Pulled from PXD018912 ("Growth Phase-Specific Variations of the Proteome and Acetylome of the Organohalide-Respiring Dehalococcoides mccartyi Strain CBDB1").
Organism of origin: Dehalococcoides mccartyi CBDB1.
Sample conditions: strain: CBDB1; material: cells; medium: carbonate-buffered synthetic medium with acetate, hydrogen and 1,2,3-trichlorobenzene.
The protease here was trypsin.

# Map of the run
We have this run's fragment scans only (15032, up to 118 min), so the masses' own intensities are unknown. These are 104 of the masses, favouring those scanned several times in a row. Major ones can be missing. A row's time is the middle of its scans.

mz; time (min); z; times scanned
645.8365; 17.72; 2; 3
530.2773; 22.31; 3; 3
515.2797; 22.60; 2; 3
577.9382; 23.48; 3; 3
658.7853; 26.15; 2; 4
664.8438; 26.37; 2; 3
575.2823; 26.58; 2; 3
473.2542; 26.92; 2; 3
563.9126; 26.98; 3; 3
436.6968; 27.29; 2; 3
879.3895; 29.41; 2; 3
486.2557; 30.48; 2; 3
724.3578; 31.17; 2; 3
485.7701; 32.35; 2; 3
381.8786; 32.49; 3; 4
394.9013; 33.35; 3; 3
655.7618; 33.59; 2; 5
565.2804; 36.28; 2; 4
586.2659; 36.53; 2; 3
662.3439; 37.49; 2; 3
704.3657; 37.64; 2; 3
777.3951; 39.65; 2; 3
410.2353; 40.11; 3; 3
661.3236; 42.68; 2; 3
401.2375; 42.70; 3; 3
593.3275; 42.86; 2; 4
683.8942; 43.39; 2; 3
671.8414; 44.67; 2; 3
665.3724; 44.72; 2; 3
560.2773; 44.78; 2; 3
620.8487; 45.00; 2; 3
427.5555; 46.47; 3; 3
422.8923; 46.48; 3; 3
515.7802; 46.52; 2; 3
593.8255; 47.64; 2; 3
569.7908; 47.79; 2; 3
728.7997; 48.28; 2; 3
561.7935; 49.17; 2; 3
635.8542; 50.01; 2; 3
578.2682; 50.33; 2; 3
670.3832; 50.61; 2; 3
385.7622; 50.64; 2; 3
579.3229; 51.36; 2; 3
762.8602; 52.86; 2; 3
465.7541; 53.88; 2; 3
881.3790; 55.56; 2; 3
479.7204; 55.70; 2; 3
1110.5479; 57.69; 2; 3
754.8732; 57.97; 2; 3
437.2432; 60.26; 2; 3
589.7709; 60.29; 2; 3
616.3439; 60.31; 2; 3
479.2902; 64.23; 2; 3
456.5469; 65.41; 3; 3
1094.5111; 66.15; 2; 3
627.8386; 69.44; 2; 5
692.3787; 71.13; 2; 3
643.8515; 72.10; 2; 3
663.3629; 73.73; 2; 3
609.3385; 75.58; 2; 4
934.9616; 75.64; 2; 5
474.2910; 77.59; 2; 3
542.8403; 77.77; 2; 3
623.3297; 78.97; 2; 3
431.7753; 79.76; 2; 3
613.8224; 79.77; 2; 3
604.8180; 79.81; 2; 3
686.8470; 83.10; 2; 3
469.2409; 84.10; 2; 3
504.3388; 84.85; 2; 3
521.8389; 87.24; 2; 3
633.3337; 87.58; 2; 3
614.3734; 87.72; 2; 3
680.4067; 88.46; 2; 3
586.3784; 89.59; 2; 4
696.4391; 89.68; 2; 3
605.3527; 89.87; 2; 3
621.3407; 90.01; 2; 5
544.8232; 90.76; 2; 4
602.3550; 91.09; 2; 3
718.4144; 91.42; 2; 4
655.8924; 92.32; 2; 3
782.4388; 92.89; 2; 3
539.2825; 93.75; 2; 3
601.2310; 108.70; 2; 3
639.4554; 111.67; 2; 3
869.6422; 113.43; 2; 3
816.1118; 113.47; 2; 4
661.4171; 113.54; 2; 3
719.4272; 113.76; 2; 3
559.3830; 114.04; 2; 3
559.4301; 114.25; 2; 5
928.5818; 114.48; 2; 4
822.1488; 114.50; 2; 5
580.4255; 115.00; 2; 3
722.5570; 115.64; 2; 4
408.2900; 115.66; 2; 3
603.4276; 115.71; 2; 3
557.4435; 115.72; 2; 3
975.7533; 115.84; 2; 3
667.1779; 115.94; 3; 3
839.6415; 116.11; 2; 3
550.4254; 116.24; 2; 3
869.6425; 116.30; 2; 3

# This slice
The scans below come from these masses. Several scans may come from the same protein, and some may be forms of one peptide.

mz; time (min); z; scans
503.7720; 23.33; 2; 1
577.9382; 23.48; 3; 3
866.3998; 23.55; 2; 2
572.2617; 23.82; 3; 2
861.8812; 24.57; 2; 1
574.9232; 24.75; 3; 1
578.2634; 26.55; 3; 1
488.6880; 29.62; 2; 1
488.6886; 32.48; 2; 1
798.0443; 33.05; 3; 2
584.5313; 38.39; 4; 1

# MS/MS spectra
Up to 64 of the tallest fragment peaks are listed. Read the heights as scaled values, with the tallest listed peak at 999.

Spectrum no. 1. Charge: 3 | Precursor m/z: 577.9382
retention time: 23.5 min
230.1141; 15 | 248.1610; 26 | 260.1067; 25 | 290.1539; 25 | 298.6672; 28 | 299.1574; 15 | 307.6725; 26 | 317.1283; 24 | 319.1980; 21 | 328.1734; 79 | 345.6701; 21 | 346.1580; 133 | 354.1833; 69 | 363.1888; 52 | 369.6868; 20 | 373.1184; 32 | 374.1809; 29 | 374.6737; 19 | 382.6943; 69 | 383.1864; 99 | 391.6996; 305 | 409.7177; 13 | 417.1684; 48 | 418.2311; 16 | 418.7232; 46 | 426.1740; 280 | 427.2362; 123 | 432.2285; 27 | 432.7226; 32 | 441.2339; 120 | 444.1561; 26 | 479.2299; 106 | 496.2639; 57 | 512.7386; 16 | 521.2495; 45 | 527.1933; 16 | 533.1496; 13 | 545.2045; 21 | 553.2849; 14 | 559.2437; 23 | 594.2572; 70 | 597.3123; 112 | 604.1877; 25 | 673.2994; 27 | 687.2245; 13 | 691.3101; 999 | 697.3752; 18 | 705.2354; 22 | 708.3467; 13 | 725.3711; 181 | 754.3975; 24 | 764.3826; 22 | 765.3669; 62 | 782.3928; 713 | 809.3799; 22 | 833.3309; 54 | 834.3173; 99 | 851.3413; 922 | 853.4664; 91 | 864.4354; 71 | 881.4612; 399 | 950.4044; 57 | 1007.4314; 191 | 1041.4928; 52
Ranking:
1. NGRPATQGVC[Carbamidomethyl]PDC[Carbamidomethyl]ATK	90%
Protein: DUF5679 domain-containing protein (C1G86_1334, A0A142VBG2)
Explained peaks:
ion	m/z
int. TQ	230.1141
y2	248.1610
int. VC[Carbamidomethyl]	260.1067
b6-H2O++	290.1539
b6++	299.1574
int. GVC[Carbamidomethyl]	317.1283
y3	319.1980
b3	328.1734
y6++	346.1580
b7-H2O++	354.1833
b7++	363.1888
int. C[Carbamidomethyl]PD	373.1184
b8-H2O++	382.6943
b8-NH3++	383.1864
b8++	391.6996
y7-H2O++	417.1684
y7++	426.1740
b9-H2O++	432.2285
b9-NH3++	432.7226
b9++	441.2339
int. PDC[Carbamidomethyl]A	444.1561
y4	479.2299
b5	496.2639
b10-NH3++	512.7386
b10++	521.2495
int. C[Carbamidomethyl]PDC[Carbamidomethyl]	533.1496
int. PDC[Carbamidomethyl]AT	545.2045
y10-H2O++	559.2437
y5	594.2572
b6	597.3123
y6-H2O	673.2994
y6	691.3101
a7	697.3752
b7-NH3	708.3467
b7	725.3711
a8	754.3975
b8-H2O	764.3826
b8-NH3	765.3669
b8	782.3928
y15++	809.3799
y7-H2O	833.3309
y7-NH3	834.3173
y7	851.3413
a9	853.4664
b9-NH3	864.4354
b9	881.4612
y8	950.4044
y9	1007.4314
b10	1041.4928

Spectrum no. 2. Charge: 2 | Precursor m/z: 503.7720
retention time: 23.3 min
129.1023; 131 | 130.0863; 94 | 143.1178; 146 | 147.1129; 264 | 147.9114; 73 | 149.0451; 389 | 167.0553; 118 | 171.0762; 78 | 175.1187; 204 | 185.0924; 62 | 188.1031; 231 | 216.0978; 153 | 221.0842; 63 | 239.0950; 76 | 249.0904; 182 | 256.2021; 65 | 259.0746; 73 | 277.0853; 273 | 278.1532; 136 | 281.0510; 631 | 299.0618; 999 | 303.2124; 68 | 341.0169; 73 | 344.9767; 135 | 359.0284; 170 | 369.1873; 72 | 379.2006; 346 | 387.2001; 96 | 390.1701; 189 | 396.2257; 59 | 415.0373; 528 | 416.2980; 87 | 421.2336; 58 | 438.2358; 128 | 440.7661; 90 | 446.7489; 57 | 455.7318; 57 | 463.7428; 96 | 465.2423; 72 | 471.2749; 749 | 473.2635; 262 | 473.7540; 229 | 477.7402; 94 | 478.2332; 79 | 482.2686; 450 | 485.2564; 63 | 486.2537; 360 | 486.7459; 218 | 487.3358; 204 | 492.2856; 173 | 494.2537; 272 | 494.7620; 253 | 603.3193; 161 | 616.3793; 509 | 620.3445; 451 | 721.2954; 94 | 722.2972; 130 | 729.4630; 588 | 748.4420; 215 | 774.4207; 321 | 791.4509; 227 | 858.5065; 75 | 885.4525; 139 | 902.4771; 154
Ranking:
1. NTK[Carbamyl]QITMK	90%
Protein: DUF5679 domain-containing protein (C1G86_1334, A0A142VBG2)
Explained peaks:
ion	m/z
y1-H2O	129.1023
y1-NH3	130.0863
y1	147.1129
a2	188.1031
b2	216.0978
y2	278.1532
b3-H2O	369.1873
y3	379.2006
b3	387.2001
y6++	396.2257
y7-NH3++	438.2358
y7++	446.7489
y4	492.2856
precursor-H2O++	494.7620
y5-NH3	603.3193
y5	620.3445
y6-NH3	774.4207
y6	791.4509

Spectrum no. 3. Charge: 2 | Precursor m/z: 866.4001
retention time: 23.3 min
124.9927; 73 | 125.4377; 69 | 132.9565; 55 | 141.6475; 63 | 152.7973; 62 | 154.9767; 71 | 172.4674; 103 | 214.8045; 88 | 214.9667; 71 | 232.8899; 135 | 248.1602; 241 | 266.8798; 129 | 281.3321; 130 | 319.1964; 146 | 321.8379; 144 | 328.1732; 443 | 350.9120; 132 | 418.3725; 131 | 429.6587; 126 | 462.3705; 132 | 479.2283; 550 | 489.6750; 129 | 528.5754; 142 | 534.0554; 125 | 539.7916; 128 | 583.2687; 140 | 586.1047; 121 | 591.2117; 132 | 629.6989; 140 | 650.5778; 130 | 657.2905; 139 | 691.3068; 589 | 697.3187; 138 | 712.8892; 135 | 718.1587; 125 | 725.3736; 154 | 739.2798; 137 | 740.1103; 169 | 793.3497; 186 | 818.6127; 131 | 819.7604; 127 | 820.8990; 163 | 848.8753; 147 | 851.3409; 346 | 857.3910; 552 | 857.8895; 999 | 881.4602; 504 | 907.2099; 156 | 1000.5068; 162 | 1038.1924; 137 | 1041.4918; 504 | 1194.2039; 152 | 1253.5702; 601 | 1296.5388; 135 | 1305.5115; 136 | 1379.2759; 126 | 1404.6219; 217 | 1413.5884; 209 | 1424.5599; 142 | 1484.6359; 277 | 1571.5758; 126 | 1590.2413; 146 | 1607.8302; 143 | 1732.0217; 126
Same neutral mass as scan 1, in a different charge state and at about the same time. Shared peaks include that scan's b7, b9, b10, y2, y3, y4, y6 and y7.
Ranking:
1. NGRPATQGVC[Carbamidomethyl]PDC[Carbamidomethyl]ATK	99%
Protein: DUF5679 domain-containing protein (C1G86_1334, A0A142VBG2)
Explained peaks:
ion	m/z
y2	248.1602
y3	319.1964
b3	328.1732
y4	479.2283
y6	691.3068
b7	725.3736
b15++	793.3497
y7	851.3409
precursor-H2O++	857.3910
precursor-NH3++	857.8895
b9	881.4602
b10	1041.4918
b12	1253.5702
y13	1404.6219
b13	1413.5884
b14	1484.6359

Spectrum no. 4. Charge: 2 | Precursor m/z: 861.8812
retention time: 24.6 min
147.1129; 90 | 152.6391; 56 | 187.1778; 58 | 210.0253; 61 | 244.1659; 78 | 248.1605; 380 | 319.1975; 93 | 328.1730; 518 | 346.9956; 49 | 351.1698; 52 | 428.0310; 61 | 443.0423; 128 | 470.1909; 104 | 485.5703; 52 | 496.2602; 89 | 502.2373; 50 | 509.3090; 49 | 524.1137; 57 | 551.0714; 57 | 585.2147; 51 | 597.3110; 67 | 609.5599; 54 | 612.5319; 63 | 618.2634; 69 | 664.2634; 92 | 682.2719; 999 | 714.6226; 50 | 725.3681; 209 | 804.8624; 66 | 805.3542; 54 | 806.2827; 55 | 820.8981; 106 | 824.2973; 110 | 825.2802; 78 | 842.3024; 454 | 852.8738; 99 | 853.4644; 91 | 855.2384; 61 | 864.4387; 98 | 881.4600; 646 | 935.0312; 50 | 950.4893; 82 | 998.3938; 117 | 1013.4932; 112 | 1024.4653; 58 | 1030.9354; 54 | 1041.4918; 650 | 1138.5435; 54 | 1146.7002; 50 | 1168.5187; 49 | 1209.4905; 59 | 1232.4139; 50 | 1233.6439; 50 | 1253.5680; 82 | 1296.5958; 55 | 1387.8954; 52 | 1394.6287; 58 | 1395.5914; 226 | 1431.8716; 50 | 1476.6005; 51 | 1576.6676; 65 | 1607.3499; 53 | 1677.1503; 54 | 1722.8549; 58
Against scan 3, the neutral mass is about 9.04 Da lighter. Shared peaks include scan 3's b3, b7, b9, b10, b12, y2 and y3. Shifted by that mass: scan 3's y4 to 470.1909, y6 to 682.2719, y7 to 842.3024, y13 to 1395.5914.
Ranking:
1. NGRPATQGVC[Carbamidomethyl]PDC[Trioxidation]ATK	90%
Protein: DUF5679 domain-containing protein (C1G86_1334, A0A142VBG2)
Explained peaks:
ion	m/z
y1	147.1129
y2	248.1605
y3	319.1975
b3	328.1730
y4	470.1909
b5	496.2602
int. C[Carbamidomethyl]PDC[Trioxidation]	524.1137
y5	585.2147
b6	597.3110
y6-H2O	664.2634
y6	682.2719
b7	725.3681
y15++	804.8624
y7-H2O	824.2973
y7-NH3	825.2802
y7	842.3024
precursor-H2O++	852.8738
a9	853.4644
b9-NH3	864.4387
b9	881.4600
y9	998.3938
a10	1013.4932
b10-NH3	1024.4653
b10	1041.4918
b11	1138.5435
y11-H2O	1209.4905
b12	1253.5680
y13	1395.5914

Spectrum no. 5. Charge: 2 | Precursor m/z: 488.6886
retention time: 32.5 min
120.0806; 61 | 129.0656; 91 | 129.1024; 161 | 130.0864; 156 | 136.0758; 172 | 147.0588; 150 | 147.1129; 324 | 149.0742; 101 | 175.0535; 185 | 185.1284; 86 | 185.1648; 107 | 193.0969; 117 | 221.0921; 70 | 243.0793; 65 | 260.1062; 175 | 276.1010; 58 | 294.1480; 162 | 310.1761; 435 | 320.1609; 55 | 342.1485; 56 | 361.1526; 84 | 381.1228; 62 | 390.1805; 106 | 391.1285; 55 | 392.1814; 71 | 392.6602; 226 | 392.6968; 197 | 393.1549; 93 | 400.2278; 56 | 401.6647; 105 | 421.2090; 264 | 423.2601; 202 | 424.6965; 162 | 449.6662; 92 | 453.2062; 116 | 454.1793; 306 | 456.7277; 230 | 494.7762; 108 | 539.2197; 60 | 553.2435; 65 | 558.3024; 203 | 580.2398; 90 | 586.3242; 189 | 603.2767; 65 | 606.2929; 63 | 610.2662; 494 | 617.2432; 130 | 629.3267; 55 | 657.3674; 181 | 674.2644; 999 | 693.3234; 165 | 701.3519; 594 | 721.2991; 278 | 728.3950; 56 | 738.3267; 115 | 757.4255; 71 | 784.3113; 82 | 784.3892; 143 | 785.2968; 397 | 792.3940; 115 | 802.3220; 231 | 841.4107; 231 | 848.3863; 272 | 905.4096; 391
Ranking:
1. [Carbamyl]-MQGYC[Carbamidomethyl]M[Oxidation]K	90%
Protein: DUF5679 domain-containing protein (C1G86_1334, A0A142VBG2)
Explained peaks:
ion	m/z
y1-H2O	129.1024
y1-NH3	130.0864
imm. Y	136.0758
a1	147.0588
y1	147.1129
b1	175.0535
y2	294.1480
int. GYC[Carbamidomethyl]	381.1228
y3-CH4SO	390.1805
y6-NH3++	393.1549
y6++	401.6647
y3	454.1793
y4-CH4SO	553.2435
y5-CH4SO	610.2662
y4	617.2432
y5	674.2644
y6-CH4SO	738.3267
y6-NH3	785.2968
y6	802.3220

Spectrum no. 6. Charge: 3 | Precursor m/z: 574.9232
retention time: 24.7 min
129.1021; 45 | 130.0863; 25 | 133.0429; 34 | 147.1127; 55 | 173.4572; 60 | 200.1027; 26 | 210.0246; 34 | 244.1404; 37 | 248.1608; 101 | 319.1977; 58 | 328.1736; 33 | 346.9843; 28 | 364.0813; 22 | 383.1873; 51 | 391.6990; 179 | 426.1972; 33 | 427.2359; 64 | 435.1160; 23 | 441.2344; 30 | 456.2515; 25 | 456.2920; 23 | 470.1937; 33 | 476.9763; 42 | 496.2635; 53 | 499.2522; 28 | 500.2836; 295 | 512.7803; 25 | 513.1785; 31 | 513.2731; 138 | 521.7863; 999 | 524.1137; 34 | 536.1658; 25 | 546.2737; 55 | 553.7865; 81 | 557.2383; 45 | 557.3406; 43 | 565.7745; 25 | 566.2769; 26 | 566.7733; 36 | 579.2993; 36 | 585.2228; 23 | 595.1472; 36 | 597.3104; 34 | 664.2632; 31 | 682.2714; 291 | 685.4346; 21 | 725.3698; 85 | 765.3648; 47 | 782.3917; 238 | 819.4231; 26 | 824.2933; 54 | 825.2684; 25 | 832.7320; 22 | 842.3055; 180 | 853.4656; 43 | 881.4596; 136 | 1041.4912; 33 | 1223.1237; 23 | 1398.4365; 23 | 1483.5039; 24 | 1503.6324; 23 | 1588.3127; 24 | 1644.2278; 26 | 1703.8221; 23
Same neutral mass as scan 4, at another charge and at about the same time. Shared peaks include that scan's b10, y1, y2, y3, y4, y5, y6 and y7.
Ranking:
1. NGRPATQGVC[Carbamidomethyl]PDC[Trioxidation]ATK	90%
Protein: DUF5679 domain-containing protein (C1G86_1334, A0A142VBG2)
Explained peaks:
ion	m/z
y1-H2O	129.1021
y1-NH3	130.0863
imm. C(cam)	133.0429
y1	147.1127
y2	248.1608
y3	319.1977
b3	328.1736
int. PDC[Trioxidation]	364.0813
b8-NH3++	383.1873
b8++	391.6990
int. PDC[Trioxidation]A	435.1160
b9++	441.2344
y4	470.1937
b5	496.2635
int. C[Carbamidomethyl]PDC[Trioxidation]	524.1137
int. PDC[Trioxidation]AT	536.1658
b6-H2O	579.2993
y5	585.2228
b6	597.3104
y6-H2O	664.2632
y6	682.2714
b7	725.3698
b8-NH3	765.3648
b8	782.3917
y7-H2O	824.2933
y7	842.3055
a9	853.4656
b9	881.4596
b10	1041.4912

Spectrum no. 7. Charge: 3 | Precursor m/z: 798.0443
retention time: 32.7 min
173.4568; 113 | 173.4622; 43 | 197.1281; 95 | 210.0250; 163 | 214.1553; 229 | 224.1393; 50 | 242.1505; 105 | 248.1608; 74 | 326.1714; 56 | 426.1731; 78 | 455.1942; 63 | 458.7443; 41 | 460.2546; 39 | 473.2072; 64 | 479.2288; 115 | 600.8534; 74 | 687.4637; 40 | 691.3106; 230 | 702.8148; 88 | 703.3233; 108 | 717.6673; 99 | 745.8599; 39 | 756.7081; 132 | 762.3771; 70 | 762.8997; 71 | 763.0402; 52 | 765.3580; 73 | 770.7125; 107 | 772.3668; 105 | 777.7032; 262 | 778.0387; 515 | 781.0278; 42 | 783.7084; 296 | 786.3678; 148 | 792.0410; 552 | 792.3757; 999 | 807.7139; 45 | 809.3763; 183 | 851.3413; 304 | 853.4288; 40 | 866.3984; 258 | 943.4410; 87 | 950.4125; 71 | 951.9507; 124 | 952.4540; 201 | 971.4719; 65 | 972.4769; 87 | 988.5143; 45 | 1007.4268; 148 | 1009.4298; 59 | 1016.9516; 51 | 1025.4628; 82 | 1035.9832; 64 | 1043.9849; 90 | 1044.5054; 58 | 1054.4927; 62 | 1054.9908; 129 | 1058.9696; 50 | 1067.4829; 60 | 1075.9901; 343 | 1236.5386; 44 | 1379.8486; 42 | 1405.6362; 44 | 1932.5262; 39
Against scan 1, the neutral mass is about 660.32 Da heavier. Recurring here: scan 1's y2, y4, y6, y7, y7++, y8, y9 and y15++.
Ranking:
1. QITM[Oxidation]K[Carbamyl]NGRPATQGVC[Carbamidomethyl]PDC[Carbamidomethyl]ATK	90%
Protein: DUF5679 domain-containing protein (C1G86_1334, A0A142VBG2)
Explained peaks:
ion	m/z
a2	214.1553
b2-H2O	224.1393
b2	242.1505
y2	248.1608
b3-NH3	326.1714
y7++	426.1731
b4-NH3	473.2072
y4	479.2288
y6	691.3106
y13++	702.8148
y19+++	717.6673
precursor-H2O+++	792.0410
precursor-NH3+++	792.3757
y15++	809.3763
y7	851.3413
y16++	866.3984
y17-NH3++	943.4410
y8	950.4125
y17++	951.9507
y17++ 13C	952.4540
b8-NH3	971.4719
y9	1007.4268
y18-NH3++	1016.9516
y18++	1025.4628
y19-NH3++	1067.4829
y19++	1075.9901
y11	1236.5386

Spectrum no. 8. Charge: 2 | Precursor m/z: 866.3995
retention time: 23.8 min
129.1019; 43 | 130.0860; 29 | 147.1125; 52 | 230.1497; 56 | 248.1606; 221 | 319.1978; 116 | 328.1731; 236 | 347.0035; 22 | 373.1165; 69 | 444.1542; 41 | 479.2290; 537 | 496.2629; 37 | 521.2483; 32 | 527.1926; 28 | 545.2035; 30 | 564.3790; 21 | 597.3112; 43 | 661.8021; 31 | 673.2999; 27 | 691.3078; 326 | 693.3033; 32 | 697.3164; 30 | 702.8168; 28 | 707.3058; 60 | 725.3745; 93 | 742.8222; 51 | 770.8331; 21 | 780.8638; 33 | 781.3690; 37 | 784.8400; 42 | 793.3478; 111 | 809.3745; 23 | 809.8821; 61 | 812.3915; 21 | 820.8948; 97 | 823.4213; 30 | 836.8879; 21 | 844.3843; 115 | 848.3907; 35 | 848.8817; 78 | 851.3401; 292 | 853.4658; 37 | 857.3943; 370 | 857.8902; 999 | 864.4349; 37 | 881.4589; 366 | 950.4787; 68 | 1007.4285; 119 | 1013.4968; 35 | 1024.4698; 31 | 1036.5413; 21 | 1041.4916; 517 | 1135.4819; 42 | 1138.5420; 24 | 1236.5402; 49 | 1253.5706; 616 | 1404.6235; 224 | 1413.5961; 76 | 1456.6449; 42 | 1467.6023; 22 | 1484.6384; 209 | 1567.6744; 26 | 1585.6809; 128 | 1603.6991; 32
Same precursor as scan 3. The peaks in common include scan 3's b14, b15++, y2, y3, y4, y6, y7 and y13.
Ranking:
1. NGRPATQGVC[Carbamidomethyl]PDC[Carbamidomethyl]ATK	99%
Protein: DUF5679 domain-containing protein (C1G86_1334, A0A142VBG2)
Explained peaks:
ion	m/z
y1-H2O	129.1019
y1-NH3	130.0860
y1	147.1125
y2-H2O	230.1497
y2	248.1606
y3	319.1978
b3	328.1731
int. C[Carbamidomethyl]PD	373.1165
int. PDC[Carbamidomethyl]A	444.1542
y4	479.2290
b5	496.2629
b10++	521.2483
int. PDC[Carbamidomethyl]AT	545.2035
b6	597.3112
y6-H2O	673.2999
y6	691.3078
y13++	702.8168
b13++	707.3058
b7	725.3745
b14++	742.8222
y14++	780.8638
y14++ 13C	781.3690
b15-NH3++	784.8400
b15++	793.3478
y15++	809.3745
y7	851.3401
a9	853.4658
precursor-H2O++	857.3943
precursor-NH3++	857.8902
b9-NH3	864.4349
b9	881.4589
y9	1007.4285
a10	1013.4968
b10-NH3	1024.4698
b10	1041.4916
y10	1135.4819
b11	1138.5420
y11	1236.5402
b12	1253.5706
y13	1404.6235
b13	1413.5961
a14	1456.6449
b14-NH3	1467.6023
b14	1484.6384
b15-H2O	1567.6744
b15	1585.6809

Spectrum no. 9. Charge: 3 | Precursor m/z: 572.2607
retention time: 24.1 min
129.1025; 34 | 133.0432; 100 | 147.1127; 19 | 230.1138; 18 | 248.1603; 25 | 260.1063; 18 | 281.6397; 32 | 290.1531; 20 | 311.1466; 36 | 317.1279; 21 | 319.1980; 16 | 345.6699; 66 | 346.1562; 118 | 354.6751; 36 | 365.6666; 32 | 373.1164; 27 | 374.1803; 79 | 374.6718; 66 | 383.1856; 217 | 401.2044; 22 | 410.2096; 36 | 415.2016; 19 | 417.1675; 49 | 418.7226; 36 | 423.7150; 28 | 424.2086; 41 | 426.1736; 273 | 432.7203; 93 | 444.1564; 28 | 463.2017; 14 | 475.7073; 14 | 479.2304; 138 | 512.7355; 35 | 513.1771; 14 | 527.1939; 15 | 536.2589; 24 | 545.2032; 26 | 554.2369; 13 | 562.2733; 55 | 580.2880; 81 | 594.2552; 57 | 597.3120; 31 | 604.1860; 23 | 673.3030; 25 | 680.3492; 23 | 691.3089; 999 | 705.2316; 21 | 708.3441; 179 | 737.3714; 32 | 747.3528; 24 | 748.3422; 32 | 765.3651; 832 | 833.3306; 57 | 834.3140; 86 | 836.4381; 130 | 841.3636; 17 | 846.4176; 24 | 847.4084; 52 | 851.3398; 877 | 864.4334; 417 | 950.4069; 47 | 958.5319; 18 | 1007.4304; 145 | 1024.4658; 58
Relative to scan 8, the neutral mass is about 17.02 Da lighter. Recurring here: that scan's y1, y2, y3, y6, y7 and y9. Shifted by that mass: that scan's b3 to 311.1466, b6 to 580.2880, b7 to 708.3441, b9 to 864.4334, b10 to 1024.4658.
Ranking:
1. N[Ammonia-loss]GRPATQGVC[Carbamidomethyl]PDC[Carbamidomethyl]ATK	70%
2. none of these	30%
Protein: DUF5679 domain-containing protein (C1G86_1334, A0A142VBG2), if the peptide is right
Explained peaks:
ion	m/z
y1-H2O	129.1025
imm. C(cam)	133.0432
y1	147.1127
int. TQ	230.1138
y2	248.1603
int. VC[Carbamidomethyl]	260.1063
b6-H2O++	281.6397
b3	311.1466
int. GVC[Carbamidomethyl]	317.1279
y3	319.1980
b7-H2O++	345.6699
y6++	346.1562
b7++	354.6751
int. C[Carbamidomethyl]PD	373.1164
b8-H2O++	374.1803
b8-NH3++	374.6718
b8++	383.1856
y7-H2O++	417.1675
b9-H2O++	423.7150
b9-NH3++	424.2086
y7++	426.1736
b9++	432.7203
int. PDC[Carbamidomethyl]A	444.1564
y8++	475.7073
b10++	512.7355
int. PDC[Carbamidomethyl]AT	545.2032
b6-H2O	562.2733
b6	580.2880
y5	594.2552
y6-H2O	673.3030
a7	680.3492
y6	691.3089
b7	708.3441
a8	737.3714
b8-H2O	747.3528
b8-NH3	748.3422
b8	765.3651
y7-H2O	833.3306
y7-NH3	834.3140
a9	836.4381
b9-H2O	846.4176
b9-NH3	847.4084
y7	851.3398
b9	864.4334
y8	950.4069
y9	1007.4304
b10	1024.4658

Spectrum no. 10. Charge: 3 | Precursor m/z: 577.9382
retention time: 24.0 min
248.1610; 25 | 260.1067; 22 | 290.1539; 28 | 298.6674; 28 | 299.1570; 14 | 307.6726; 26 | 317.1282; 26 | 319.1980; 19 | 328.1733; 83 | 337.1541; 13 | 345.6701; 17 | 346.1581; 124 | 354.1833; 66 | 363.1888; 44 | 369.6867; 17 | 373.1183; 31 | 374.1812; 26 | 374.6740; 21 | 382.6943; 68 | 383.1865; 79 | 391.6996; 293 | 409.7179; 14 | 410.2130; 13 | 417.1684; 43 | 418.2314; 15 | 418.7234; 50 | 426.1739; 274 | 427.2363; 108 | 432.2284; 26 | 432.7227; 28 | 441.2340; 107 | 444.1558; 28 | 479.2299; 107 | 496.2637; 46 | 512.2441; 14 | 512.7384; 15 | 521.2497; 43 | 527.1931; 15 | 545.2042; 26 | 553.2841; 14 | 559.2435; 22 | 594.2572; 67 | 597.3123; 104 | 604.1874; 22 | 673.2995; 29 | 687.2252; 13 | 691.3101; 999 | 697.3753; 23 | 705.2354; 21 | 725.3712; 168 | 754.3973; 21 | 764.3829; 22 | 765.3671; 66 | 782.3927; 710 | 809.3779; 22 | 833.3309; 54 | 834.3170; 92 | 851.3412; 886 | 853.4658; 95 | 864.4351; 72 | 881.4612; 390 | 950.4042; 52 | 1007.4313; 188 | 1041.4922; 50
The same precursor as scan 1. Shared peaks include scan 1's y5, y6, y6++, y7, y7++, y8, y9 and y15++.
Ranking:
1. NGRPATQGVC[Carbamidomethyl]PDC[Carbamidomethyl]ATK	90%
Protein: DUF5679 domain-containing protein (C1G86_1334, A0A142VBG2)
Explained peaks:
ion	m/z
y2	248.1610
int. VC[Carbamidomethyl]	260.1067
b6-H2O++	290.1539
b6++	299.1570
int. GVC[Carbamidomethyl]	317.1282
y3	319.1980
b3	328.1733
y6-H2O++	337.1541
y6++	346.1581
b7-H2O++	354.1833
b7++	363.1888
int. C[Carbamidomethyl]PD	373.1183
b8-H2O++	382.6943
b8-NH3++	383.1865
b8++	391.6996
y7-H2O++	417.1684
y7++	426.1739
b9-H2O++	432.2284
b9-NH3++	432.7227
b9++	441.2340
int. PDC[Carbamidomethyl]A	444.1558
y4	479.2299
b5	496.2637
b10-H2O++	512.2441
b10-NH3++	512.7384
b10++	521.2497
int. PDC[Carbamidomethyl]AT	545.2042
y10-H2O++	559.2435
y5	594.2572
b6	597.3123
y6-H2O	673.2995
y6	691.3101
a7	697.3753
b7	725.3712
a8	754.3973
b8-H2O	764.3829
b8-NH3	765.3671
b8	782.3927
y15++	809.3779
y7-H2O	833.3309
y7-NH3	834.3170
y7	851.3412
a9	853.4658
b9-NH3	864.4351
b9	881.4612
y8	950.4042
y9	1007.4313
b10	1041.4922

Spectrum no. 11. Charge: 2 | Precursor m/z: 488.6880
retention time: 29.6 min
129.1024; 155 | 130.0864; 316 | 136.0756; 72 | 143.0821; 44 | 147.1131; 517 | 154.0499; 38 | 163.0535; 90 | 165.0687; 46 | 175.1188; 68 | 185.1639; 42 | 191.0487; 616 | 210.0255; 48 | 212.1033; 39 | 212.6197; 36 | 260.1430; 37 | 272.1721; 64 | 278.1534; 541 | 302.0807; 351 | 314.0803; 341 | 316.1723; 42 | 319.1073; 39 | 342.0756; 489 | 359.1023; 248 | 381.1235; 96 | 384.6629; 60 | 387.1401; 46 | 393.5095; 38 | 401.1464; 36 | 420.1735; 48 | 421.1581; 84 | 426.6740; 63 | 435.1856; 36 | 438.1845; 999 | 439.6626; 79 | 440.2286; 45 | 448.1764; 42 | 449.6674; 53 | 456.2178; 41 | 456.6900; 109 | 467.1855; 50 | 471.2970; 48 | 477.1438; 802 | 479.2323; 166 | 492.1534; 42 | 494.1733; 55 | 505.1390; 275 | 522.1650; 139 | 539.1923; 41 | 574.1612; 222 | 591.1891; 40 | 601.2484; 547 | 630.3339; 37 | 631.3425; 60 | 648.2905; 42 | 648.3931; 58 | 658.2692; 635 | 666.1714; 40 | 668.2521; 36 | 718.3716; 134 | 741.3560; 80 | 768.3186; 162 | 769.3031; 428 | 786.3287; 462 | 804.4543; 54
Ranking:
1. [Carbamyl]-M[Oxidation]QGYC[Carbamidomethyl]MK	90%
Protein: DUF5679 domain-containing protein (C1G86_1334, A0A142VBG2)
Explained peaks:
ion	m/z
y1-H2O	129.1024
y1-NH3	130.0864
imm. Y	136.0756
y1	147.1131
a1	163.0535
b1	191.0487
y2-H2O	260.1430
y2	278.1534
b2-NH3	302.0807
b2	319.1073
b3-NH3	359.1023
int. GYC[Carbamidomethyl]	381.1235
y3-H2O	420.1735
y3-NH3	421.1581
y3	438.1845
precursor-CH4SO++	456.6900
b4-NH3	522.1650
b4	539.1923
y4	601.2484
y5	658.2692
y6-NH3	769.3031
y6	786.3287

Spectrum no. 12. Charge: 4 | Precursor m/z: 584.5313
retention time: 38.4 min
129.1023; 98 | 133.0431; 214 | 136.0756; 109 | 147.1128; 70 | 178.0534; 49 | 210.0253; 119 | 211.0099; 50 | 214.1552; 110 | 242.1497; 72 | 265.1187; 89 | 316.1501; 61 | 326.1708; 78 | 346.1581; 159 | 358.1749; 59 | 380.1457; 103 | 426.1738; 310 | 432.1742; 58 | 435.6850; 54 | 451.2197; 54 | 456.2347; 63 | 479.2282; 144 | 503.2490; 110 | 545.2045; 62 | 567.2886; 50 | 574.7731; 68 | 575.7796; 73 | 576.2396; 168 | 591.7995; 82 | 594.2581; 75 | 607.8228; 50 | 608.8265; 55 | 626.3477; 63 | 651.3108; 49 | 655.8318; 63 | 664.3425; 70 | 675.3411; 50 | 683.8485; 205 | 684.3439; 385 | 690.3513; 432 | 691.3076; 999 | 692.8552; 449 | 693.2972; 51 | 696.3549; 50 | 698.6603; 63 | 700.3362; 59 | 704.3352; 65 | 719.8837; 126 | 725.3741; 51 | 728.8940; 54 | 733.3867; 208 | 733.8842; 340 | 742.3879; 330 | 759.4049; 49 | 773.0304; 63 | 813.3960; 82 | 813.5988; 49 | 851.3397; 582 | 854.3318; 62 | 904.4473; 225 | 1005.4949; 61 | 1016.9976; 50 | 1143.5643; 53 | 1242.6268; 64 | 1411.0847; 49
Ranking:
1. QITMKN[Deamidated]GRPATQGVC[Carbamidomethyl]PDC[Carbamidomethyl]ATK with an M+1 precursor	90%
Protein: DUF5679 domain-containing protein (C1G86_1334, A0A142VBG2)
Explained peaks:
ion	m/z
y1-H2O	129.1023
imm. C(cam)	133.0431
y1	147.1128
a2	214.1552
b2	242.1497
b3-NH3	326.1708
y6++	346.1581
int. ATQG	358.1749
y7++	426.1738
y4	479.2282
int. PDC[Carbamidomethyl]AT	545.2045
y5-H2O	576.2396
b11-NH3++	591.7995
y5	594.2581
b12-NH3++	655.8318
b12++	664.3425
b13-H2O++	683.8485
b13-NH3++	684.3439
y6	691.3076
b13++	692.8552
b6-NH3	700.3362
b14-H2O++	733.3867
b14-H2O++ 13C	733.8842
b14++	742.3879
b15-H2O++	813.3960
y7	851.3397

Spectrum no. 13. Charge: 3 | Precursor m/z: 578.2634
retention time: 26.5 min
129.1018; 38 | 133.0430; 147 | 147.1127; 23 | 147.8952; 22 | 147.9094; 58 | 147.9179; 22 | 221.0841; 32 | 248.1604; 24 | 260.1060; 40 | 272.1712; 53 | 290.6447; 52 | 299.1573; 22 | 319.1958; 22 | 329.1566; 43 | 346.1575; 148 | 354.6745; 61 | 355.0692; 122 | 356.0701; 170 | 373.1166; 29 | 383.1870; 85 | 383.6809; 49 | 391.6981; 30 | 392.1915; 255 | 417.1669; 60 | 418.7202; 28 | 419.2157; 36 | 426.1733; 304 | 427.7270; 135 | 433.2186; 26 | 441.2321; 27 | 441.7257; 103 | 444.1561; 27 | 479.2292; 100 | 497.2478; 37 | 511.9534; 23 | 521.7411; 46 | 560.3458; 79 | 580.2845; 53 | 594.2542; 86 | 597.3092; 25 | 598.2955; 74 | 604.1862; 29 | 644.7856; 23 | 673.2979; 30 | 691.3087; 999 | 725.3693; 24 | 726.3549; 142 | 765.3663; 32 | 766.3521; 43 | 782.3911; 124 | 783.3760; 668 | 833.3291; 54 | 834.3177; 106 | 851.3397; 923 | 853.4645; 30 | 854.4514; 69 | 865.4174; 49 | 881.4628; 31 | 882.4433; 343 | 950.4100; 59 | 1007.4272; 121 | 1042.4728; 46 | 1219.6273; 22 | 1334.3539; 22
Relative to scan 1, this peptide measures about 0.98 Da heavier. Recurring here: scan 1's y4, y5, y6, y6++, y7, y7++, y8 and y9. Moved by the same mass: scan 1's b3 to 329.1566, b5 to 497.2478, b6 to 598.2955, b7 to 726.3549, b8 to 783.3760.
Ranking:
1. N[Deamidated]GRPATQGVC[Carbamidomethyl]PDC[Carbamidomethyl]ATK	95%
Protein: DUF5679 domain-containing protein (C1G86_1334, A0A142VBG2)
Explained peaks:
ion	m/z
y1-H2O	129.1018
imm. C(cam)	133.0430
y1	147.1127
y2	248.1604
int. VC[Carbamidomethyl]	260.1060
b6-H2O++	290.6447
y3	319.1958
b3	329.1566
y6++	346.1575
b7-H2O++	354.6745
int. C[Carbamidomethyl]PD	373.1166
b8-H2O++	383.1870
b8-NH3++	383.6809
b8++	392.1915
y7-H2O++	417.1669
y7++	426.1733
b9++	441.7257
int. PDC[Carbamidomethyl]A	444.1561
y4	479.2292
b5	497.2478
b10++	521.7411
b6-H2O	580.2845
y5	594.2542
b6	598.2955
y6-H2O	673.2979
y6	691.3087
b7	726.3549
b8-H2O	765.3663
b8-NH3	766.3521
b8	783.3760
y7-H2O	833.3291
y7-NH3	834.3177
y7	851.3397
a9	854.4514
b9-NH3	865.4174
b9	882.4433
y8	950.4100
y9	1007.4272
b10	1042.4728

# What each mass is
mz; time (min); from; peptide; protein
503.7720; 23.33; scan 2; NTK[Carbamyl]QITMK; DUF5679 domain-containing protein (A0A142VBG2)
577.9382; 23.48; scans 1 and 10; NGRPATQGVC[Carbamidomethyl]PDC[Carbamidomethyl]ATK; DUF5679 domain-containing protein (A0A142VBG2)
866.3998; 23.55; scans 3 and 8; NGRPATQGVC[Carbamidomethyl]PDC[Carbamidomethyl]ATK; DUF5679 domain-containing protein (A0A142VBG2)
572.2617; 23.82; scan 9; N[Ammonia-loss]GRPATQGVC[Carbamidomethyl]PDC[Carbamidomethyl]ATK (uncertain); DUF5679 domain-containing protein (A0A142VBG2), if the peptide is right
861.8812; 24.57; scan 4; NGRPATQGVC[Carbamidomethyl]PDC[Trioxidation]ATK; DUF5679 domain-containing protein (A0A142VBG2)
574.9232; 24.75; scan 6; NGRPATQGVC[Carbamidomethyl]PDC[Trioxidation]ATK; DUF5679 domain-containing protein (A0A142VBG2)
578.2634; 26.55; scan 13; N[Deamidated]GRPATQGVC[Carbamidomethyl]PDC[Carbamidomethyl]ATK; DUF5679 domain-containing protein (A0A142VBG2)
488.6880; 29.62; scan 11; [Carbamyl]-M[Oxidation]QGYC[Carbamidomethyl]MK; DUF5679 domain-containing protein (A0A142VBG2)
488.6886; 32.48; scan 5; [Carbamyl]-MQGYC[Carbamidomethyl]M[Oxidation]K; DUF5679 domain-containing protein (A0A142VBG2)
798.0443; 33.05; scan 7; QITM[Oxidation]K[Carbamyl]NGRPATQGVC[Carbamidomethyl]PDC[Carbamidomethyl]ATK; DUF5679 domain-containing protein (A0A142VBG2)
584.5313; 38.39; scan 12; QITMKN[Deamidated]GRPATQGVC[Carbamidomethyl]PDC[Carbamidomethyl]ATK with an M+1 precursor; DUF5679 domain-containing protein (A0A142VBG2)

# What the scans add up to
- Scans 1, 2, 3, 4, 5, 6, 7, 8, 10, 11, 12 and 13: 4 peptides of DUF5679 domain-containing protein (C1G86_1334, A0A142VBG2). These scans cover residues 1-7 and 16-39 of its 46 residues. Scan 9 may belong here too.